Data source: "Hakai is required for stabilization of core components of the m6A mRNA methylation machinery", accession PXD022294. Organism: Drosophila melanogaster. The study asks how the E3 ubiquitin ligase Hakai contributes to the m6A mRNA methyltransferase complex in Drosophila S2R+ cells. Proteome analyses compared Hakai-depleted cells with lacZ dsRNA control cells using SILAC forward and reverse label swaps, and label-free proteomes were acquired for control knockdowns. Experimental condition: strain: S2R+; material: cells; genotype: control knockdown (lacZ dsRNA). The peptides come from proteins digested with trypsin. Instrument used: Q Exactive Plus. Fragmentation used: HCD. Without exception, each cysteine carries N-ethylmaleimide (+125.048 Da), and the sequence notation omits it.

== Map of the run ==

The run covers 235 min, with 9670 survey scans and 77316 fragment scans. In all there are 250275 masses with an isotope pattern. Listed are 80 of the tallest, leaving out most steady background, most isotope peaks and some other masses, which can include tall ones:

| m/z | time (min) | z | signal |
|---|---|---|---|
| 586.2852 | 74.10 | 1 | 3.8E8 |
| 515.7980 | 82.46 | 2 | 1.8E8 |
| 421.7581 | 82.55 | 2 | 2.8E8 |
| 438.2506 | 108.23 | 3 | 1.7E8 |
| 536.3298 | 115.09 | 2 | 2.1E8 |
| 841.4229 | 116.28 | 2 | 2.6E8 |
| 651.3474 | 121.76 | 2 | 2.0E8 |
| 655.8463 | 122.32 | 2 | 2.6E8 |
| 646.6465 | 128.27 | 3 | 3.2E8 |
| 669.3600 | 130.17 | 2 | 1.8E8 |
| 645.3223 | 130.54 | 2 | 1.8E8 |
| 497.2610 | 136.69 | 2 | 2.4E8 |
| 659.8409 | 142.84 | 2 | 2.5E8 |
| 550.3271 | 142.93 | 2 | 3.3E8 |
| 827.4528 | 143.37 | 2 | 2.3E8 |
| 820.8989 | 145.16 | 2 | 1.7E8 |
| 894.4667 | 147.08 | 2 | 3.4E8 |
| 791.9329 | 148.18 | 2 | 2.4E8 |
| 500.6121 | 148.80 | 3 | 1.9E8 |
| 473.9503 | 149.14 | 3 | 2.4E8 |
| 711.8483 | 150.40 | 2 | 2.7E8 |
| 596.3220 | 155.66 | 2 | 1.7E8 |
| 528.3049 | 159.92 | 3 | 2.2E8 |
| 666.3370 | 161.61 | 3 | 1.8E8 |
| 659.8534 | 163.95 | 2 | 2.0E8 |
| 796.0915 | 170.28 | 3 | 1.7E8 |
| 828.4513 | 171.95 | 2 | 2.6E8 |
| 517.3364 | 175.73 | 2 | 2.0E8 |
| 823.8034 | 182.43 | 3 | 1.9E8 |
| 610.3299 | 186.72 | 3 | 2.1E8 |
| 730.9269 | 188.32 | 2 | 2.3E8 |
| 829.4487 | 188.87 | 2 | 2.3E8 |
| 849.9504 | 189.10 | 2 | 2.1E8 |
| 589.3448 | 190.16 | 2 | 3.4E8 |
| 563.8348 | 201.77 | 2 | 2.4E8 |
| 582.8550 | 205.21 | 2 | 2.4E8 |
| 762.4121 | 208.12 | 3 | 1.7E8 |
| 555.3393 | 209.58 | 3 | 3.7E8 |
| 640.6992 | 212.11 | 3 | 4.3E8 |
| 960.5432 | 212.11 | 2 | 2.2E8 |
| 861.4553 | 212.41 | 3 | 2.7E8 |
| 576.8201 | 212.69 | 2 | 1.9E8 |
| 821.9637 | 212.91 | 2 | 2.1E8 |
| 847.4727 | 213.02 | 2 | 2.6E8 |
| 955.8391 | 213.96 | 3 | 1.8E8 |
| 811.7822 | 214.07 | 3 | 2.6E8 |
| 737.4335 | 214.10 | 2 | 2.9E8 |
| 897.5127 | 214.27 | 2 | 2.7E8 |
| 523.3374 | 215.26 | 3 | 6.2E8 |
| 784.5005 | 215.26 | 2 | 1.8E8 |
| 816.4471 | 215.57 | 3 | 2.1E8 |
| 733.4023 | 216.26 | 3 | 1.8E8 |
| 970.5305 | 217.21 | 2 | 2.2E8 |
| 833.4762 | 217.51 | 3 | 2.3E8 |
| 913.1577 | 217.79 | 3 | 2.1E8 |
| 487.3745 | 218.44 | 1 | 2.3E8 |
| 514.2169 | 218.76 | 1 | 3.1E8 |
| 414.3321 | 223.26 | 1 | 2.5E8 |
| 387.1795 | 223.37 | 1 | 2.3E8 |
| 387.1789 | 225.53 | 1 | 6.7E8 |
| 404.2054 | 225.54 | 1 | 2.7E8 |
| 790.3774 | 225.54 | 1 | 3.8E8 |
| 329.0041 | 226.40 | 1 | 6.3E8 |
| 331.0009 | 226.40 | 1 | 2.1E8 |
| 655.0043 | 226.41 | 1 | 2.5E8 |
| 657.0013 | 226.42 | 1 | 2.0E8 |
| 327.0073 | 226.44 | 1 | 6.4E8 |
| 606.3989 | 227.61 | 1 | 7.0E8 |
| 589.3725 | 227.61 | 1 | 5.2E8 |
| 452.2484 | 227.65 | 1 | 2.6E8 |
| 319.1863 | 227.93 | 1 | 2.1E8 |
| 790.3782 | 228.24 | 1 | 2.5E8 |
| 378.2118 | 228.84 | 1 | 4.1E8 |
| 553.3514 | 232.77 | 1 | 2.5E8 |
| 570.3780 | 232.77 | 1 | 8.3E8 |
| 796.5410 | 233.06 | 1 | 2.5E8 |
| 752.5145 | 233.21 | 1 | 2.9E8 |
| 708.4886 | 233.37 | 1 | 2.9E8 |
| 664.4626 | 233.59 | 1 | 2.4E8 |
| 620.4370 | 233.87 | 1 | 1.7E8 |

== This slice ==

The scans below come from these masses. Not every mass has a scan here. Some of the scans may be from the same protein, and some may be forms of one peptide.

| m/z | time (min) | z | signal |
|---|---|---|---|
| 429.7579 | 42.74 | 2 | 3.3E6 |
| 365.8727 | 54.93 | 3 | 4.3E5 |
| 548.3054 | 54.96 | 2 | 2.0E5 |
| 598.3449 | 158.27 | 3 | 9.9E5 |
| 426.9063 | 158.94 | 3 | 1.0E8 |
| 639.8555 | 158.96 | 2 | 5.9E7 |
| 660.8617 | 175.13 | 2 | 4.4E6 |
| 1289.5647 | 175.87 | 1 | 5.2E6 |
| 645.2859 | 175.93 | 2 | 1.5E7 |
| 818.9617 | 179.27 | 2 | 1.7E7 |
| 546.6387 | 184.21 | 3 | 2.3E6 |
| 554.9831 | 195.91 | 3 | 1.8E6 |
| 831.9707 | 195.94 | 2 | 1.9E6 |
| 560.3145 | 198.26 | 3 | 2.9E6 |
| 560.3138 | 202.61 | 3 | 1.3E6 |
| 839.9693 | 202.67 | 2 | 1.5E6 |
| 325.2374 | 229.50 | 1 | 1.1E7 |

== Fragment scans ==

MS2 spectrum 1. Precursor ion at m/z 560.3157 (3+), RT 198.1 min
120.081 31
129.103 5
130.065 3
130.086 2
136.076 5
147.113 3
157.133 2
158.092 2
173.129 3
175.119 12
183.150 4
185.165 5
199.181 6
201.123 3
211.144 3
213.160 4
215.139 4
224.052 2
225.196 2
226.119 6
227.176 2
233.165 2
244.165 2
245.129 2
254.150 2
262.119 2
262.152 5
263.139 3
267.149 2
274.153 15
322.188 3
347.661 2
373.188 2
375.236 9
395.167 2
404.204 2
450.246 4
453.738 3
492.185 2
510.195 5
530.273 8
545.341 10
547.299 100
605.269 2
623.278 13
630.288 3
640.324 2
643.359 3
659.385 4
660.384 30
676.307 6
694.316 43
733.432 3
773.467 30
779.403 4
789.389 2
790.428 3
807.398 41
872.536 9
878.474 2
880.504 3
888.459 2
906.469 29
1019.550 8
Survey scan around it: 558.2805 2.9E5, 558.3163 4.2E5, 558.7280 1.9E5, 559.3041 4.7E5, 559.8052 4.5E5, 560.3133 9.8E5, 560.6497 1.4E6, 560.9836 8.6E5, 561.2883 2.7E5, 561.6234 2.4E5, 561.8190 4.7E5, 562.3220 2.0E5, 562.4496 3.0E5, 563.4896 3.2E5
Best candidate: [+42.0106]-SQHDLAIVIIPQFR
Posterior probability: 0.85
Peak identities: 120.081 -> immonium F, 158.092 -> y_1-17, 175.119 -> y_1, 183.150 -> IP-28 internal, 185.165 -> IV-28 internal, 199.181 -> II-28 internal, 211.144 -> IP internal, 213.160 -> IV internal, 226.119 -> PQ internal, 227.176 -> II internal, 274.153 -> y_4^2, 322.188 -> y_2, 347.661 -> b_6^2, 373.188 -> PQF internal, 395.167 -> b_3, 404.204 -> b_7^2, 450.246 -> y_3, 453.738 -> b_8^2, 492.185 -> b_4-18, 510.195 -> b_4, 530.273 -> y_4-17, 547.299 -> y_4, 605.269 -> b_5-18, 623.278 -> b_5, 643.359 -> y_5-17, 660.384 -> y_5, 676.307 -> b_6-18, 694.316 -> b_6, 773.467 -> y_6, 779.403 -> a_7, 789.389 -> b_7-18, 807.398 -> b_7, 872.536 -> y_7, 878.474 -> a_8, 888.459 -> b_8-18, 906.469 -> b_8, 1019.550 -> b_9

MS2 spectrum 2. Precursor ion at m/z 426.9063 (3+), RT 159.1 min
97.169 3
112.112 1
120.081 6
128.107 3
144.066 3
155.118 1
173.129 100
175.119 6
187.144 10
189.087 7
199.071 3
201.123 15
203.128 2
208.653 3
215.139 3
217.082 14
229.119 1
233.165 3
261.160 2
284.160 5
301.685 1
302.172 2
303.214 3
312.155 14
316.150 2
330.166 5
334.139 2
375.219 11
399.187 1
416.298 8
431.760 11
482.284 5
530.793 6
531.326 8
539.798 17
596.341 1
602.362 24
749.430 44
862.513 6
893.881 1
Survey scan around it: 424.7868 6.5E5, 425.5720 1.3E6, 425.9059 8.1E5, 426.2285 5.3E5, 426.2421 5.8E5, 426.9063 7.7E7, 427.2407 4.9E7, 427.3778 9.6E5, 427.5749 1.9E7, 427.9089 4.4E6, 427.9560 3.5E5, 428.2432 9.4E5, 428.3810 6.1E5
Best candidate: SLDTIFADLKR
Posterior probability: 0.99
Peak identities: 120.081 -> immonium F, 173.129 -> a_2, 175.119 -> y_1, 187.144 -> TI-28 internal, 189.087 -> DT-28 internal, 199.071 -> DT-18 internal, 201.123 -> b_2, 208.653 -> y_3^2, 215.139 -> TI internal, 217.082 -> DT internal, 229.119 -> LD internal, 233.165 -> IF-28 internal, 261.160 -> IF internal, 301.685 -> y_5^2, 303.214 -> y_2, 312.155 -> LDT-18 internal, 316.150 -> b_3, 330.166 -> LDT internal, 334.139 -> FAD internal, 375.219 -> y_6^2, 399.187 -> b_4-18, 416.298 -> y_3, 431.760 -> y_7^2, 482.284 -> y_8^2, 530.793 -> y_9-18^2, 531.326 -> y_4, 539.798 -> y_9^2, 596.341 -> y_10^2, 602.362 -> y_5, 749.430 -> y_6, 862.513 -> y_7

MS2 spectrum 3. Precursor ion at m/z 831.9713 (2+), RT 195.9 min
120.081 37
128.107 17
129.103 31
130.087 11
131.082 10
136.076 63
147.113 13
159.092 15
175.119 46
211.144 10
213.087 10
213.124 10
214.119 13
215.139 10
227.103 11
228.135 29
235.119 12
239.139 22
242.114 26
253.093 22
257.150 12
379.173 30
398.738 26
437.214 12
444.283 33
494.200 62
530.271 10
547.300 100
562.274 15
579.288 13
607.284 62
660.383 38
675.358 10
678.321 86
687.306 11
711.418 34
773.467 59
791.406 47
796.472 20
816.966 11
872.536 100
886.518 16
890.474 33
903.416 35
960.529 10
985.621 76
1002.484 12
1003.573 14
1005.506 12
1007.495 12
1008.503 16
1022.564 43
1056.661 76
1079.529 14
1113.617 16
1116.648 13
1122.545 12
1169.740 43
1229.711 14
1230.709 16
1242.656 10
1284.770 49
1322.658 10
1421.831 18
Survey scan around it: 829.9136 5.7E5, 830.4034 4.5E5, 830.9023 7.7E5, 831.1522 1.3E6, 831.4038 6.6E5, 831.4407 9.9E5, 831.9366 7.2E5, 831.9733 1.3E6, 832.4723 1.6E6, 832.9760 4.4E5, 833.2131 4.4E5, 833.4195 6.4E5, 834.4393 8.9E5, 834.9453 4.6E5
Against scan 1, this peptide measures about 16.00 Da lighter. The peaks in common include that scan's y_1, y_4, y_5, y_6 and y_7. Moved by the same mass: that scan's b_3 to 379.173, b_4 to 494.200, b_5 to 607.284, b_6 to 678.321, b_7 to 791.406.
Best candidate: [+26.0157]-SQHDLAIVIIPQFR
Posterior probability: 0.80
Peak identities: 120.081 -> immonium F, 175.119 -> y_1, 211.144 -> IP internal, 214.119 -> a_2, 242.114 -> b_2, 253.093 -> HD internal, 379.173 -> b_3, 437.214 -> HDLA internal, 494.200 -> b_4, 530.271 -> y_4-17, 547.300 -> y_4, 579.288 -> a_5, 607.284 -> b_5, 660.383 -> y_5, 678.321 -> b_6, 711.418 -> y_12^2, 773.467 -> y_6, 791.406 -> b_7, 872.536 -> y_7, 890.474 -> b_8, 985.621 -> y_8, 1056.661 -> y_9, 1116.648 -> b_10, 1169.740 -> y_10, 1284.770 -> y_11, 1421.831 -> y_12

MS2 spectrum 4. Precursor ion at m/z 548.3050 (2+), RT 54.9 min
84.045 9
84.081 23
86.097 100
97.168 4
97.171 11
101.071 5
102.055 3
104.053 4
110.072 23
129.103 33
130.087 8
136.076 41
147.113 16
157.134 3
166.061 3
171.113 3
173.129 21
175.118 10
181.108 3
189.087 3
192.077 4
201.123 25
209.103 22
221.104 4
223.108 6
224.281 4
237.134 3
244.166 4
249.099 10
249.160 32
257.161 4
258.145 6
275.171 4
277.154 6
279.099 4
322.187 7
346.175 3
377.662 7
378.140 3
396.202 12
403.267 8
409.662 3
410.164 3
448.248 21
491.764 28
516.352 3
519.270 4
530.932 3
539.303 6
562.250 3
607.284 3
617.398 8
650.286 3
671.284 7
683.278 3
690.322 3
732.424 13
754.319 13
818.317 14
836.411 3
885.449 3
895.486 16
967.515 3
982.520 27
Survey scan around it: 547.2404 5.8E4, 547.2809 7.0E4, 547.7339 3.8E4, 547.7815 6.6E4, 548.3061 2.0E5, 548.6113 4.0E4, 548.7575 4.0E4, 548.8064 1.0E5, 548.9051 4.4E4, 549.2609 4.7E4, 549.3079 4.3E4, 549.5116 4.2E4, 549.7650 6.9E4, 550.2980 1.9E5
Best candidate: ISYDTIKQK
Posterior probability: 0.99
Peak identities: 84.045 -> immonium Q-17, 84.081 -> immonium K-17, 86.097 -> immonium L/I, 101.071 -> immonium Q, 129.103 -> y_1-18, 130.087 -> y_1-17, 136.076 -> immonium Y, 147.113 -> y_1, 173.129 -> a_2, 201.123 -> b_2, 257.161 -> y_2-18, 258.145 -> y_2-17, 275.171 -> y_2, 279.099 -> YD internal, 346.175 -> b_3-18, 403.267 -> y_3, 448.248 -> y_7^2, 491.764 -> y_8^2, 516.352 -> y_4, 539.303 -> parent-18^2, 562.250 -> b_5-18, 617.398 -> y_5, 732.424 -> y_6, 895.486 -> y_7, 982.520 -> y_8

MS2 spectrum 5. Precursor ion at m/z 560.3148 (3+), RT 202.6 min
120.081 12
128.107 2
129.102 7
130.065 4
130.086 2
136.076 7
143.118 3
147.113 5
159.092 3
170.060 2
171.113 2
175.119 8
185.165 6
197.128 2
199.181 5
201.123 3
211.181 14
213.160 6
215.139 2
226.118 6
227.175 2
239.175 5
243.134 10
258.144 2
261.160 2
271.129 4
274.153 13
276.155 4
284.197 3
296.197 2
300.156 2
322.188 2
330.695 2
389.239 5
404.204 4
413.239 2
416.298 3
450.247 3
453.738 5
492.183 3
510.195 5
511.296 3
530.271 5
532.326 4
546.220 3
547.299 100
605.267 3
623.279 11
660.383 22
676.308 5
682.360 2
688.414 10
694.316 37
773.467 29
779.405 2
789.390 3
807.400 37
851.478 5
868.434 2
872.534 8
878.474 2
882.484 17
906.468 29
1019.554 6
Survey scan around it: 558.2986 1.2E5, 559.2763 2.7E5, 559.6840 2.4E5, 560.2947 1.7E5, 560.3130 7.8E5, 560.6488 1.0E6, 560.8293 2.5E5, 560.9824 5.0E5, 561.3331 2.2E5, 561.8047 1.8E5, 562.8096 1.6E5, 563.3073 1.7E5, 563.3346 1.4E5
The same precursor as scan 1, but 4 min later. Recurring here: that scan's y_1, y_2, y_3, y_4, y_4^2, y_5, y_6 and y_7.
Best candidate: [+42.0106]-SQHDLAIVIIPQFR
Posterior probability: 0.80
Peak identities: 120.081 -> immonium F, 175.119 -> y_1, 185.165 -> IV-28 internal, 199.181 -> II-28 internal, 213.160 -> IV internal, 226.118 -> PQ internal, 227.175 -> II internal, 274.153 -> y_4^2, 284.197 -> AIV internal, 300.156 -> DLA internal, 322.188 -> y_2, 330.695 -> y_5^2, 404.204 -> b_7^2, 413.239 -> DLAI internal, 450.247 -> y_3, 453.738 -> b_8^2, 492.183 -> b_4-18, 510.195 -> b_4, 530.271 -> y_4-17, 547.299 -> y_4, 605.267 -> b_5-18, 623.279 -> b_5, 660.383 -> y_5, 676.308 -> b_6-18, 694.316 -> b_6, 773.467 -> y_6, 779.405 -> a_7, 789.390 -> b_7-18, 807.400 -> b_7, 872.534 -> y_7, 878.474 -> a_8, 906.468 -> b_8, 1019.554 -> b_9

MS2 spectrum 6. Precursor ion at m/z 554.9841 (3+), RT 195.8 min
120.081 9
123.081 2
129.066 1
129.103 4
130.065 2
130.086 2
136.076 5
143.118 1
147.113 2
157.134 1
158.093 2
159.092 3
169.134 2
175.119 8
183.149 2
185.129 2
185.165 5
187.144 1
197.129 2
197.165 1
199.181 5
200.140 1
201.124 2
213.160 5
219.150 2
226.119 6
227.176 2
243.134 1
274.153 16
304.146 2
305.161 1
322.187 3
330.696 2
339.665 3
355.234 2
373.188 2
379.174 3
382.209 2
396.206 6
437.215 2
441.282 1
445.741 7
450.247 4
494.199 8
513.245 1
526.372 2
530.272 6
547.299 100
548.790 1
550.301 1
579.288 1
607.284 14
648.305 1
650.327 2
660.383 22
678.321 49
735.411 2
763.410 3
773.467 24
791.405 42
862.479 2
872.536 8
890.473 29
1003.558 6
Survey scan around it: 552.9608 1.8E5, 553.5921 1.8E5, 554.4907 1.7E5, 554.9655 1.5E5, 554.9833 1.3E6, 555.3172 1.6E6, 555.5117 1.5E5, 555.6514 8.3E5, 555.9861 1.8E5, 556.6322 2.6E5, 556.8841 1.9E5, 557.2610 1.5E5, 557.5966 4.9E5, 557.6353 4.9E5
Relative to scan 1, the neutral mass is about 15.99 Da lighter. Recurring here: scan 1's y_1, y_2, y_3, y_4, y_4^2, y_5, y_6 and y_7. Shifted by that mass, divided by the ion's charge: that scan's b_3 to 379.174, b_4 to 494.199, b_5 to 607.284, b_6 to 678.321, b_6^2 to 339.665.
Best candidate: [+26.0157]-SQHDLAIVIIPQFR
Posterior probability: 0.80
Peak identities: 120.081 -> immonium F, 157.134 -> LA-28 internal, 158.093 -> y_1-17, 175.119 -> y_1, 185.129 -> LA internal, 185.165 -> IV-28 internal, 199.181 -> II-28 internal, 213.160 -> IV internal, 226.119 -> PQ internal, 227.176 -> II internal, 274.153 -> y_4^2, 304.146 -> b_5^2, 305.161 -> y_2-17, 322.187 -> y_2, 330.696 -> y_5^2, 339.665 -> b_6^2, 373.188 -> PQF internal, 379.174 -> b_3, 396.206 -> b_7^2, 437.215 -> HDLA internal, 445.741 -> b_8^2, 450.247 -> y_3, 494.199 -> b_4, 530.272 -> y_4-17, 547.299 -> y_4, 579.288 -> a_5, 607.284 -> b_5, 650.327 -> a_6, 660.383 -> y_5, 678.321 -> b_6, 763.410 -> a_7, 773.467 -> y_6, 791.405 -> b_7, 862.479 -> a_8, 872.536 -> y_7, 890.473 -> b_8, 1003.558 -> b_9

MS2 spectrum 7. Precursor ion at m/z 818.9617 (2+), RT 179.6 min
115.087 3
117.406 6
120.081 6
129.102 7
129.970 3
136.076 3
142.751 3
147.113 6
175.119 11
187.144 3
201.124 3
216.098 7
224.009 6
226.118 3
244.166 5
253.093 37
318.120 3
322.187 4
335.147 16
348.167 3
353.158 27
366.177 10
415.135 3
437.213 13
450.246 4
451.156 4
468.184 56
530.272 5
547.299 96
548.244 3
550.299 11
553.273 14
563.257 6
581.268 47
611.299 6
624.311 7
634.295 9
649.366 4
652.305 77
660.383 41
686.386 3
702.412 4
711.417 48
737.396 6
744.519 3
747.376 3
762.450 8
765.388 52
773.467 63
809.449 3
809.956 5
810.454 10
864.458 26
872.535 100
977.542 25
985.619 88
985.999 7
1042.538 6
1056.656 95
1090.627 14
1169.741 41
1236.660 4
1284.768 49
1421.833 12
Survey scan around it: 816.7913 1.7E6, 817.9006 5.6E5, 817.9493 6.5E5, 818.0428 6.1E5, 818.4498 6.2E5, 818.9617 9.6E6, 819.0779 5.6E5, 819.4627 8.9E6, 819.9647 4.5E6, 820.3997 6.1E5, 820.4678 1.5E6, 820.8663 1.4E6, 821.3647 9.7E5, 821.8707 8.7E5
Against scan 1, the neutral mass is about 42.02 Da lighter. The peaks in common include that scan's y_1, y_2, y_3, y_4, y_5, y_6 and y_7. Moved by the same mass: that scan's b_3 to 353.158, b_4 to 468.184, b_5 to 581.268, b_6 to 652.305, b_7 to 765.388.
Best candidate: SQHDLAIVIIPQFR
Posterior probability: 0.99
Peak identities: 120.081 -> immonium F, 175.119 -> y_1, 216.098 -> b_2, 226.118 -> PQ internal, 253.093 -> HD internal, 322.187 -> y_2, 335.147 -> b_3-18, 353.158 -> b_3, 366.177 -> HDL internal, 437.213 -> HDLA internal, 450.246 -> y_3, 451.156 -> b_4-17, 468.184 -> b_4, 530.272 -> y_4-17, 547.299 -> y_4, 553.273 -> a_5, 563.257 -> b_5-18, 581.268 -> b_5, 624.311 -> a_6, 634.295 -> b_6-18, 649.366 -> b_12-18^2, 652.305 -> b_6, 660.383 -> y_5, 702.412 -> y_12-18^2, 711.417 -> y_12^2, 737.396 -> a_7, 747.376 -> b_7-18, 765.388 -> b_7, 773.467 -> y_6, 809.956 -> parent-18^2, 810.454 -> parent-17^2, 864.458 -> b_8, 872.535 -> y_7, 977.542 -> b_9, 985.619 -> y_8, 1056.656 -> y_9, 1090.627 -> b_10, 1169.741 -> y_10, 1284.768 -> y_11, 1421.833 -> y_12

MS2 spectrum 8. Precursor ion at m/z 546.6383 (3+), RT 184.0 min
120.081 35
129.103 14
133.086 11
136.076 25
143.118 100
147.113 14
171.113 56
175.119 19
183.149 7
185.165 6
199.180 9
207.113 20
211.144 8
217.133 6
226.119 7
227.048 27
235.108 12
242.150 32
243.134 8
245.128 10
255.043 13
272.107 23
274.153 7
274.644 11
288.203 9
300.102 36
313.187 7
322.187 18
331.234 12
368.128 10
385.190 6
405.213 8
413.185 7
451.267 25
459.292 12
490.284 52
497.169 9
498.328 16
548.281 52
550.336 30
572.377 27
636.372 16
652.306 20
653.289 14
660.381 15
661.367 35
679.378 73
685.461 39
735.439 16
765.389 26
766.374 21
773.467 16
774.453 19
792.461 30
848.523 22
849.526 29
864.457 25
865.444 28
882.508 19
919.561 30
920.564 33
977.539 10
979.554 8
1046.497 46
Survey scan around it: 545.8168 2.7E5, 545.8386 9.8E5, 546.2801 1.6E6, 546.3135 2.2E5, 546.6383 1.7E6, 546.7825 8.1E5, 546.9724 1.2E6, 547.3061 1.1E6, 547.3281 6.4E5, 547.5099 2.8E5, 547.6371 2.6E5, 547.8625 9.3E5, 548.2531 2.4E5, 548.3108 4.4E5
Relative to scan 7, the neutral mass is about 0.98 Da heavier. Shared peaks include that scan's b_6, b_7, b_8, b_9, y_1 and y_2. Moved by the same mass: that scan's y_4 to 548.281, y_5 to 661.367, y_6 to 774.453.
Best candidate: SQHDLAIVIIPQ[+0.9840]FR
Posterior probability: 0.98
Peak identities: 120.081 -> immonium F, 175.119 -> y_1, 226.119 -> y_3^2, 274.644 -> y_4^2, 322.187 -> y_2, 548.281 -> y_4, 652.306 -> b_6, 661.367 -> y_5, 765.389 -> b_7, 774.453 -> y_6, 864.457 -> b_8, 977.539 -> b_9

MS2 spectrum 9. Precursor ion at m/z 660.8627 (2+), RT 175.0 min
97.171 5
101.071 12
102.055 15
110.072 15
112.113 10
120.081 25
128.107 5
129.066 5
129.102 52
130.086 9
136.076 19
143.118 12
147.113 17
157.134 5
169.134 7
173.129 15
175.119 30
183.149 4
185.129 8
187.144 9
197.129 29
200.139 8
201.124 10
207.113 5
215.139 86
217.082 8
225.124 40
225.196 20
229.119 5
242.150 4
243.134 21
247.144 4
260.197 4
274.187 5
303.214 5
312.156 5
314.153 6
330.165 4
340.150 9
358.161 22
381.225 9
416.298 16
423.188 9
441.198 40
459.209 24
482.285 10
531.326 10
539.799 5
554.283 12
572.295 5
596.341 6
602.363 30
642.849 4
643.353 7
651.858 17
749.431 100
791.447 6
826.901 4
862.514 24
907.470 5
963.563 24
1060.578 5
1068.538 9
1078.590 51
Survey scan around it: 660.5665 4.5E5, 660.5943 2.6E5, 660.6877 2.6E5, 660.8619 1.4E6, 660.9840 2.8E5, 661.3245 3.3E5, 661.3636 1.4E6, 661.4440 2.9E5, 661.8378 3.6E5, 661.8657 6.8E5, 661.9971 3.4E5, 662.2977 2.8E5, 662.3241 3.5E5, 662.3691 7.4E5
Relative to scan 2, this peptide measures about 42.01 Da heavier. Recurring here: that scan's y_3, y_4, y_5, y_6, y_7, y_8^2, y_9^2 and y_10^2. Shifted by that mass: that scan's b_2 to 243.134, b_3 to 358.161.
Best candidate: [+42.0106]-SLDTIFADLKR
Posterior probability: 0.85
Peak identities: 102.055 -> a_1, 120.081 -> immonium F, 175.119 -> y_1, 201.124 -> LD-28 internal, 215.139 -> a_2, 217.082 -> DT internal, 225.124 -> b_2-18, 229.119 -> LD internal, 243.134 -> b_2, 303.214 -> y_2, 330.165 -> a_3, 340.150 -> b_3-18, 358.161 -> b_3, 416.298 -> y_3, 441.198 -> b_4-18, 459.209 -> b_4, 482.285 -> y_8^2, 531.326 -> y_4, 539.799 -> y_9^2, 554.283 -> b_5-18, 572.295 -> b_5, 596.341 -> y_10^2, 602.363 -> y_5, 651.858 -> parent-18^2, 749.431 -> y_6, 862.514 -> y_7, 963.563 -> y_8, 1060.578 -> y_9-18, 1078.590 -> y_9

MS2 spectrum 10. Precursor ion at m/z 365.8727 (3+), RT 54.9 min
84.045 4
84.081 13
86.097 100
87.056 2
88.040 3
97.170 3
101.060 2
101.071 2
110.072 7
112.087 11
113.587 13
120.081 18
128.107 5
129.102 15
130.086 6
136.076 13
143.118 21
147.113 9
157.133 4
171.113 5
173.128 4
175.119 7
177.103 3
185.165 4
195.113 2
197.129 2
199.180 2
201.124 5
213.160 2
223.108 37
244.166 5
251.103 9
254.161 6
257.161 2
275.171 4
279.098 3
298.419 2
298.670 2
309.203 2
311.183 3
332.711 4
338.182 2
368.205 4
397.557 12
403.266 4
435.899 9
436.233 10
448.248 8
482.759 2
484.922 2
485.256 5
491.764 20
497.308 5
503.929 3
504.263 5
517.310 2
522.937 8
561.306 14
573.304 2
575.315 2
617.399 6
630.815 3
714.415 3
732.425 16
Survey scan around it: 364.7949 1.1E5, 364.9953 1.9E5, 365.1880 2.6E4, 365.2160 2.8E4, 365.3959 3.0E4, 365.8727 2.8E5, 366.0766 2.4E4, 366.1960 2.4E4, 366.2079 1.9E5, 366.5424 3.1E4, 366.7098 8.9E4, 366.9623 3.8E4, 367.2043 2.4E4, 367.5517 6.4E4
Same neutral mass as scan 4, in a different charge state and at about the same time. Recurring here: that scan's b_2, y_1, y_2, y_3, y_5, y_6, y_7^2 and y_8^2.
Best candidate: ISYDTIKQK
Posterior probability: 0.99
Peak identities: 84.045 -> immonium Q-17, 84.081 -> immonium K-17, 86.097 -> immonium L/I, 88.040 -> immonium D, 101.071 -> immonium Q, 129.102 -> y_1-18, 130.086 -> y_1-17, 136.076 -> immonium Y, 147.113 -> y_1, 173.128 -> a_2, 201.124 -> b_2, 257.161 -> y_2-18, 275.171 -> y_2, 309.203 -> y_5^2, 403.266 -> y_3, 448.248 -> y_7^2, 482.759 -> y_8-18^2, 491.764 -> y_8^2, 617.399 -> y_5, 714.415 -> y_6-18, 732.425 -> y_6

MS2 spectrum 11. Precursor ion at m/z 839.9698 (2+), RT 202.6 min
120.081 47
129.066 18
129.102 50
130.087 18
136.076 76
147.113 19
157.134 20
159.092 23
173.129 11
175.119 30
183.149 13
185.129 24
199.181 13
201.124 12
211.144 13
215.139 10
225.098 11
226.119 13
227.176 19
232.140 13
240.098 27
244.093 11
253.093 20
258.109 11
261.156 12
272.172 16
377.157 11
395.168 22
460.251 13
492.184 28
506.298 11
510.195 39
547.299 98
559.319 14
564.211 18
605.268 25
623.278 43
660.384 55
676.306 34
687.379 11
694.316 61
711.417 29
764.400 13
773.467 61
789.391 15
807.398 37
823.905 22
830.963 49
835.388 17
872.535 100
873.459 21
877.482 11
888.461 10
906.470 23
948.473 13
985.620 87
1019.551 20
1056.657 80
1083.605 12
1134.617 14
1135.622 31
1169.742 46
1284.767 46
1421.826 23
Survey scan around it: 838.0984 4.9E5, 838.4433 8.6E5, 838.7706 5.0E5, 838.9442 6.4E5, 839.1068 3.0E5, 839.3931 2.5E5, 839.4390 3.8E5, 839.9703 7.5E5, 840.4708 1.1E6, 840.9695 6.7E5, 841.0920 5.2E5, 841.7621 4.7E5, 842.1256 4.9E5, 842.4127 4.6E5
The same neutral mass as scan 1, at another charge, but 4 min later. Shared peaks include that scan's b_7, b_8, b_9, y_1, y_4, y_5, y_6 and y_7.
Best candidate: [+42.0106]-SQHDLAIVIIPQFR
Posterior probability: 0.90
Peak identities: 120.081 -> immonium F, 157.134 -> LA-28 internal, 175.119 -> y_1, 183.149 -> IP-28 internal, 185.129 -> LA internal, 199.181 -> II-28 internal, 211.144 -> IP internal, 225.098 -> HD-28 internal, 226.119 -> PQ internal, 227.176 -> II internal, 240.098 -> b_2-18, 253.093 -> HD internal, 258.109 -> b_2, 377.157 -> b_3-18, 395.168 -> b_3, 492.184 -> b_4-18, 510.195 -> b_4, 547.299 -> y_4, 605.268 -> b_5-18, 623.278 -> b_5, 660.384 -> y_5, 676.306 -> b_6-18, 694.316 -> b_6, 711.417 -> y_12^2, 773.467 -> y_6, 789.391 -> b_7-18, 807.398 -> b_7, 830.963 -> parent-18^2, 872.535 -> y_7, 888.461 -> b_8-18, 906.470 -> b_8, 985.620 -> y_8, 1019.551 -> b_9, 1056.657 -> y_9, 1169.742 -> y_10, 1284.767 -> y_11, 1421.826 -> y_12

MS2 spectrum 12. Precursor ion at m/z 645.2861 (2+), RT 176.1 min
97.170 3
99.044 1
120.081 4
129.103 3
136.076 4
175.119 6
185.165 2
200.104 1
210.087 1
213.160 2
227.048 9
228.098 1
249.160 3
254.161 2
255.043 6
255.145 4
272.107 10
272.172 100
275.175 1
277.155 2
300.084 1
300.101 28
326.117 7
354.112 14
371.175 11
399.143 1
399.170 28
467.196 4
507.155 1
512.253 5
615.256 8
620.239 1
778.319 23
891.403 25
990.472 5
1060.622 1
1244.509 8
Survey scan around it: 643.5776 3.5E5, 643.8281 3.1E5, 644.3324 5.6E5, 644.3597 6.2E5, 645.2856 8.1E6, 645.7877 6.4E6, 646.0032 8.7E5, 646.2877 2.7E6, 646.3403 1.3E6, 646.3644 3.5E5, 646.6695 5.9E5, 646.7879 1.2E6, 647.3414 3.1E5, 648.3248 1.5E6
Best candidate: CAVLYCDPR
Posterior probability: 0.99
Peak identities: 136.076 -> immonium Y, 175.119 -> y_1, 185.165 -> VL-28 internal, 213.160 -> VL internal, 249.160 -> LY-28 internal, 254.161 -> y_2-18, 255.145 -> y_2-17, 272.107 -> a_2, 272.172 -> y_2, 277.155 -> LY internal, 300.101 -> b_2, 371.175 -> a_3, 399.170 -> b_3, 507.155 -> YCD internal, 512.253 -> b_4, 615.256 -> y_4, 620.239 -> LYCD internal, 778.319 -> y_5, 891.403 -> y_6, 990.472 -> y_7

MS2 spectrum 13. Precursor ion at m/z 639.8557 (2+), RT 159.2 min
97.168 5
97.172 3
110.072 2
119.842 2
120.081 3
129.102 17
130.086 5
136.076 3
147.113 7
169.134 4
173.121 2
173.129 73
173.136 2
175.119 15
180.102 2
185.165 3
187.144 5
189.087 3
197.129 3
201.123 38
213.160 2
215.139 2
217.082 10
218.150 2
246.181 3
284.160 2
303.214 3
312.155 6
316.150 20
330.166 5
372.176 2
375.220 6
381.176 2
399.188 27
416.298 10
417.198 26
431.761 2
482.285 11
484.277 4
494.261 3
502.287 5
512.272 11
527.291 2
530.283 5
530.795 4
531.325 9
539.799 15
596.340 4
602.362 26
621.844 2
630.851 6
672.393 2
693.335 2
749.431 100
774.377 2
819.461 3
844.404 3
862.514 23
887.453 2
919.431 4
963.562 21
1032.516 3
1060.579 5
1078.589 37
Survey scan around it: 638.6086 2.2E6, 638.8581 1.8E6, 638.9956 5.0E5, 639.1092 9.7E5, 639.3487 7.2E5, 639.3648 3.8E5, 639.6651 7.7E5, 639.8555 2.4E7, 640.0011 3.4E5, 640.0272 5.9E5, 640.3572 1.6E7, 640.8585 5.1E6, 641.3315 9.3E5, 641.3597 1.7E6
The same neutral mass as scan 2, at another charge and at about the same time. The peaks in common include scan 2's y_5, y_6, y_6^2, y_7, y_7^2, y_8^2, y_9^2 and y_10^2.
Best candidate: SLDTIFADLKR
Posterior probability: 0.99
Peak identities: 120.081 -> immonium F, 173.129 -> a_2, 175.119 -> y_1, 187.144 -> TI-28 internal, 189.087 -> DT-28 internal, 197.129 -> TI-18 internal, 201.123 -> b_2, 215.139 -> TI internal, 217.082 -> DT internal, 303.214 -> y_2, 312.155 -> LDT-18 internal, 316.150 -> b_3, 330.166 -> LDT internal, 375.220 -> y_6^2, 399.188 -> b_4-18, 416.298 -> y_3, 417.198 -> b_4, 431.761 -> y_7^2, 482.285 -> y_8^2, 502.287 -> a_5, 512.272 -> b_5-18, 530.283 -> b_5, 530.795 -> y_9-18^2, 531.325 -> y_4, 539.799 -> y_9^2, 596.340 -> y_10^2, 602.362 -> y_5, 630.851 -> parent-18^2, 749.431 -> y_6, 862.514 -> y_7, 963.562 -> y_8, 1060.579 -> y_9-18, 1078.589 -> y_9

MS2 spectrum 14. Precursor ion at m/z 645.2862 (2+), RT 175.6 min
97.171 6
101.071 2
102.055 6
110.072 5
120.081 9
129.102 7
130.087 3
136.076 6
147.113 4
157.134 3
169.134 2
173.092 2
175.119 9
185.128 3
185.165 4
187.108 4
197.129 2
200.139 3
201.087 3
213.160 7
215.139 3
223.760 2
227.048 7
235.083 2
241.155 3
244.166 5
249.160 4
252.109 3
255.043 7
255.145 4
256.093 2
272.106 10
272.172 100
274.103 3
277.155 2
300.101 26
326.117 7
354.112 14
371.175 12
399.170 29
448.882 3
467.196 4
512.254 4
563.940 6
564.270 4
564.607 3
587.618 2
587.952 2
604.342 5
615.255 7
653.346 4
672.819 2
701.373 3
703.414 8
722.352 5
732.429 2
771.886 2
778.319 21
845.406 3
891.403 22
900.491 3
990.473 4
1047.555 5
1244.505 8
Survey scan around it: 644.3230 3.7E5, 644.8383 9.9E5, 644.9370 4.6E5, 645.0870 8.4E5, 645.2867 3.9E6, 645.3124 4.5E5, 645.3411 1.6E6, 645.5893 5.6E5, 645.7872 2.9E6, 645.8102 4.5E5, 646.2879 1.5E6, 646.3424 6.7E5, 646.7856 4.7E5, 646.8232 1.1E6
The same precursor as scan 12 and at about the same time. Recurring here: scan 12's b_3, b_4, y_1, y_2, y_4, y_5, y_6 and y_7.
Best candidate: CAVLYCDPR
Posterior probability: 0.99
Peak identities: 136.076 -> immonium Y, 175.119 -> y_1, 185.165 -> VL-28 internal, 213.160 -> VL internal, 249.160 -> LY-28 internal, 255.145 -> y_2-17, 272.106 -> a_2, 272.172 -> y_2, 277.155 -> LY internal, 300.101 -> b_2, 371.175 -> a_3, 399.170 -> b_3, 512.254 -> b_4, 615.255 -> y_4, 778.319 -> y_5, 891.403 -> y_6, 990.473 -> y_7

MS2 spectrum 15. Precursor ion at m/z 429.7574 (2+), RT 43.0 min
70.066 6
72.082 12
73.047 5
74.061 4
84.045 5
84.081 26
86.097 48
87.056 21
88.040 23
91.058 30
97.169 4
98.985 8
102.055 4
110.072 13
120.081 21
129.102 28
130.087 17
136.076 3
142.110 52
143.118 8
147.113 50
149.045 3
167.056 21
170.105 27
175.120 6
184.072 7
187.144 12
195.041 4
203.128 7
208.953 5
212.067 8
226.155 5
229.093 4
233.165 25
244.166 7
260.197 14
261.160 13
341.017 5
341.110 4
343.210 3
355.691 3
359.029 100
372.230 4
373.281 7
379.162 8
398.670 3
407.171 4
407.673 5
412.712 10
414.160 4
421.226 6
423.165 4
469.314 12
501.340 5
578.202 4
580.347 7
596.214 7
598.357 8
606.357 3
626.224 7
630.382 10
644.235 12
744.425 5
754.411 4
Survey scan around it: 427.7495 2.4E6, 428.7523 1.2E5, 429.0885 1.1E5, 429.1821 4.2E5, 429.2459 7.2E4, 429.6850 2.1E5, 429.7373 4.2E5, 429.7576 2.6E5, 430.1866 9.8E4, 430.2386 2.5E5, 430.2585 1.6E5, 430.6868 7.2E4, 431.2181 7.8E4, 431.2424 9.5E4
Best candidate: FLEPKPK
Posterior probability: 0.95
Peak identities: 70.066 -> immonium P, 84.045 -> immonium E-18, 84.081 -> immonium K-17, 86.097 -> immonium L/I, 102.055 -> immonium E, 120.081 -> immonium F, 129.102 -> y_1-18, 130.087 -> y_1-17, 147.113 -> y_1, 226.155 -> y_2-18, 233.165 -> a_2, 244.166 -> y_2, 261.160 -> b_2, 469.314 -> y_4, 580.347 -> y_5-18, 598.357 -> y_5
Probable co-eluting peptide: NNEQLLK (2+), giving 229.093 -> b_2, 260.197 -> y_2, 373.281 -> y_3, 501.340 -> y_4, 630.382 -> y_5, 744.425 -> y_6

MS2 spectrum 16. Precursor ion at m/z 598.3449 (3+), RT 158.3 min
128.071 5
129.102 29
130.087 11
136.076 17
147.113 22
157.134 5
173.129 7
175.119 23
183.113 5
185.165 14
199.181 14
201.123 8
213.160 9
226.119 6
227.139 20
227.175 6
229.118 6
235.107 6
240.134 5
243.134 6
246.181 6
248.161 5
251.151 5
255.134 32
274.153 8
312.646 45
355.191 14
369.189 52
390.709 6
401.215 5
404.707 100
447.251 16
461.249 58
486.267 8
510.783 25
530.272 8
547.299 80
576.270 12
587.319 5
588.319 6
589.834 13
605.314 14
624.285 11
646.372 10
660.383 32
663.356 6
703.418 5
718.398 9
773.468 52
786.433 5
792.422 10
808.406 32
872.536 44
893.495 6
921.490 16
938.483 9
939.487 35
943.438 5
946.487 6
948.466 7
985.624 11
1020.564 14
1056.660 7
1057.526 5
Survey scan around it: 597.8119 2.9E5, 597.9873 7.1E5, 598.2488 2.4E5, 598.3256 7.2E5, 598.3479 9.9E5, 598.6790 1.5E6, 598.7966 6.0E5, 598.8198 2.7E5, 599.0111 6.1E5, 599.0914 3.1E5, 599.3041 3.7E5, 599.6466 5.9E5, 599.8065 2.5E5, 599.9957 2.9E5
Relative to scan 7, the neutral mass is about 156.10 Da heavier. The peaks in common include scan 7's y_1, y_4, y_5, y_6, y_7, y_8 and y_9. Shifted by that mass: that scan's b_4 to 624.285 (b_5 here), b_6 to 808.406 (b_7 here), b_7 to 921.490 (b_8 here), b_8 to 1020.564 (b_9 here).
Best candidate: RSQHDLAIVIIPQFR
Posterior probability: 0.99
Peak identities: 175.119 -> y_1, 185.165 -> IV-28 internal, 199.181 -> II-28 internal, 201.123 -> DL-28 internal, 213.160 -> IV internal, 226.119 -> PQ internal, 227.175 -> II internal, 229.118 -> DL internal, 255.134 -> b_4^2, 274.153 -> y_4^2, 312.646 -> b_5^2, 369.189 -> b_6^2, 404.707 -> b_7^2, 461.249 -> b_8^2, 510.783 -> b_9^2, 530.272 -> y_4-17, 547.299 -> y_4, 624.285 -> b_5, 660.383 -> y_5, 773.468 -> y_6, 808.406 -> b_7, 872.536 -> y_7, 893.495 -> a_8, 921.490 -> b_8, 985.624 -> y_8, 1020.564 -> b_9, 1056.660 -> y_9

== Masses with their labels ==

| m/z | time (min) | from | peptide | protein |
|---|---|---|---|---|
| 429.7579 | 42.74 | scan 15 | FLEPKPK | AGO2 |
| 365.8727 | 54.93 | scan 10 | ISYDTIKQK | AGO2 |
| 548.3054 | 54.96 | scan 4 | ISYDTIKQK | AGO2 |
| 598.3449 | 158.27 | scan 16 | RSQHDLAIVIIPQFR | AGO2 |
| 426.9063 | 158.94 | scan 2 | SLDTIFADLKR | AGO2 |
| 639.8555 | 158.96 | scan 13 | SLDTIFADLKR | AGO2 |
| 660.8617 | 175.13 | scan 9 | [+42.0106]-SLDTIFADLKR | AGO2 |
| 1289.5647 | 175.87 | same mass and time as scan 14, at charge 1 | CAVLYCDPR | AGO2 |
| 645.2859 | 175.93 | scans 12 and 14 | CAVLYCDPR | AGO2 |
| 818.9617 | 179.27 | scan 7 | SQHDLAIVIIPQFR | AGO2 |
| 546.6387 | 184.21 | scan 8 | SQHDLAIVIIPQ[+0.9840]FR | AGO2 |
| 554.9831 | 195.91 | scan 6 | [+26.0157]-SQHDLAIVIIPQFR (uncertain) | AGO2, if the peptide is right |
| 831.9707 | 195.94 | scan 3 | [+26.0157]-SQHDLAIVIIPQFR (uncertain) | AGO2, if the peptide is right |
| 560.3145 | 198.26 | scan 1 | [+42.0106]-SQHDLAIVIIPQFR | AGO2 |
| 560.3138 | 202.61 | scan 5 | [+42.0106]-SQHDLAIVIIPQFR (uncertain) | AGO2, if the peptide is right |
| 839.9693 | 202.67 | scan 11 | [+42.0106]-SQHDLAIVIIPQFR | AGO2 |
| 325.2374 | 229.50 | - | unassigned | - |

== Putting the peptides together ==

- Scans 1, 2, 4, 7, 8, 9, 10, 11, 12, 13, 14, 15 and 16: 6 peptides of Protein argonaute-2 (AGO2, Q9VUQ5). These scans cover residues 809-815, 819-827 and 870-903 of its 1214 residues. Scans 3, 5 and 6 may belong here too.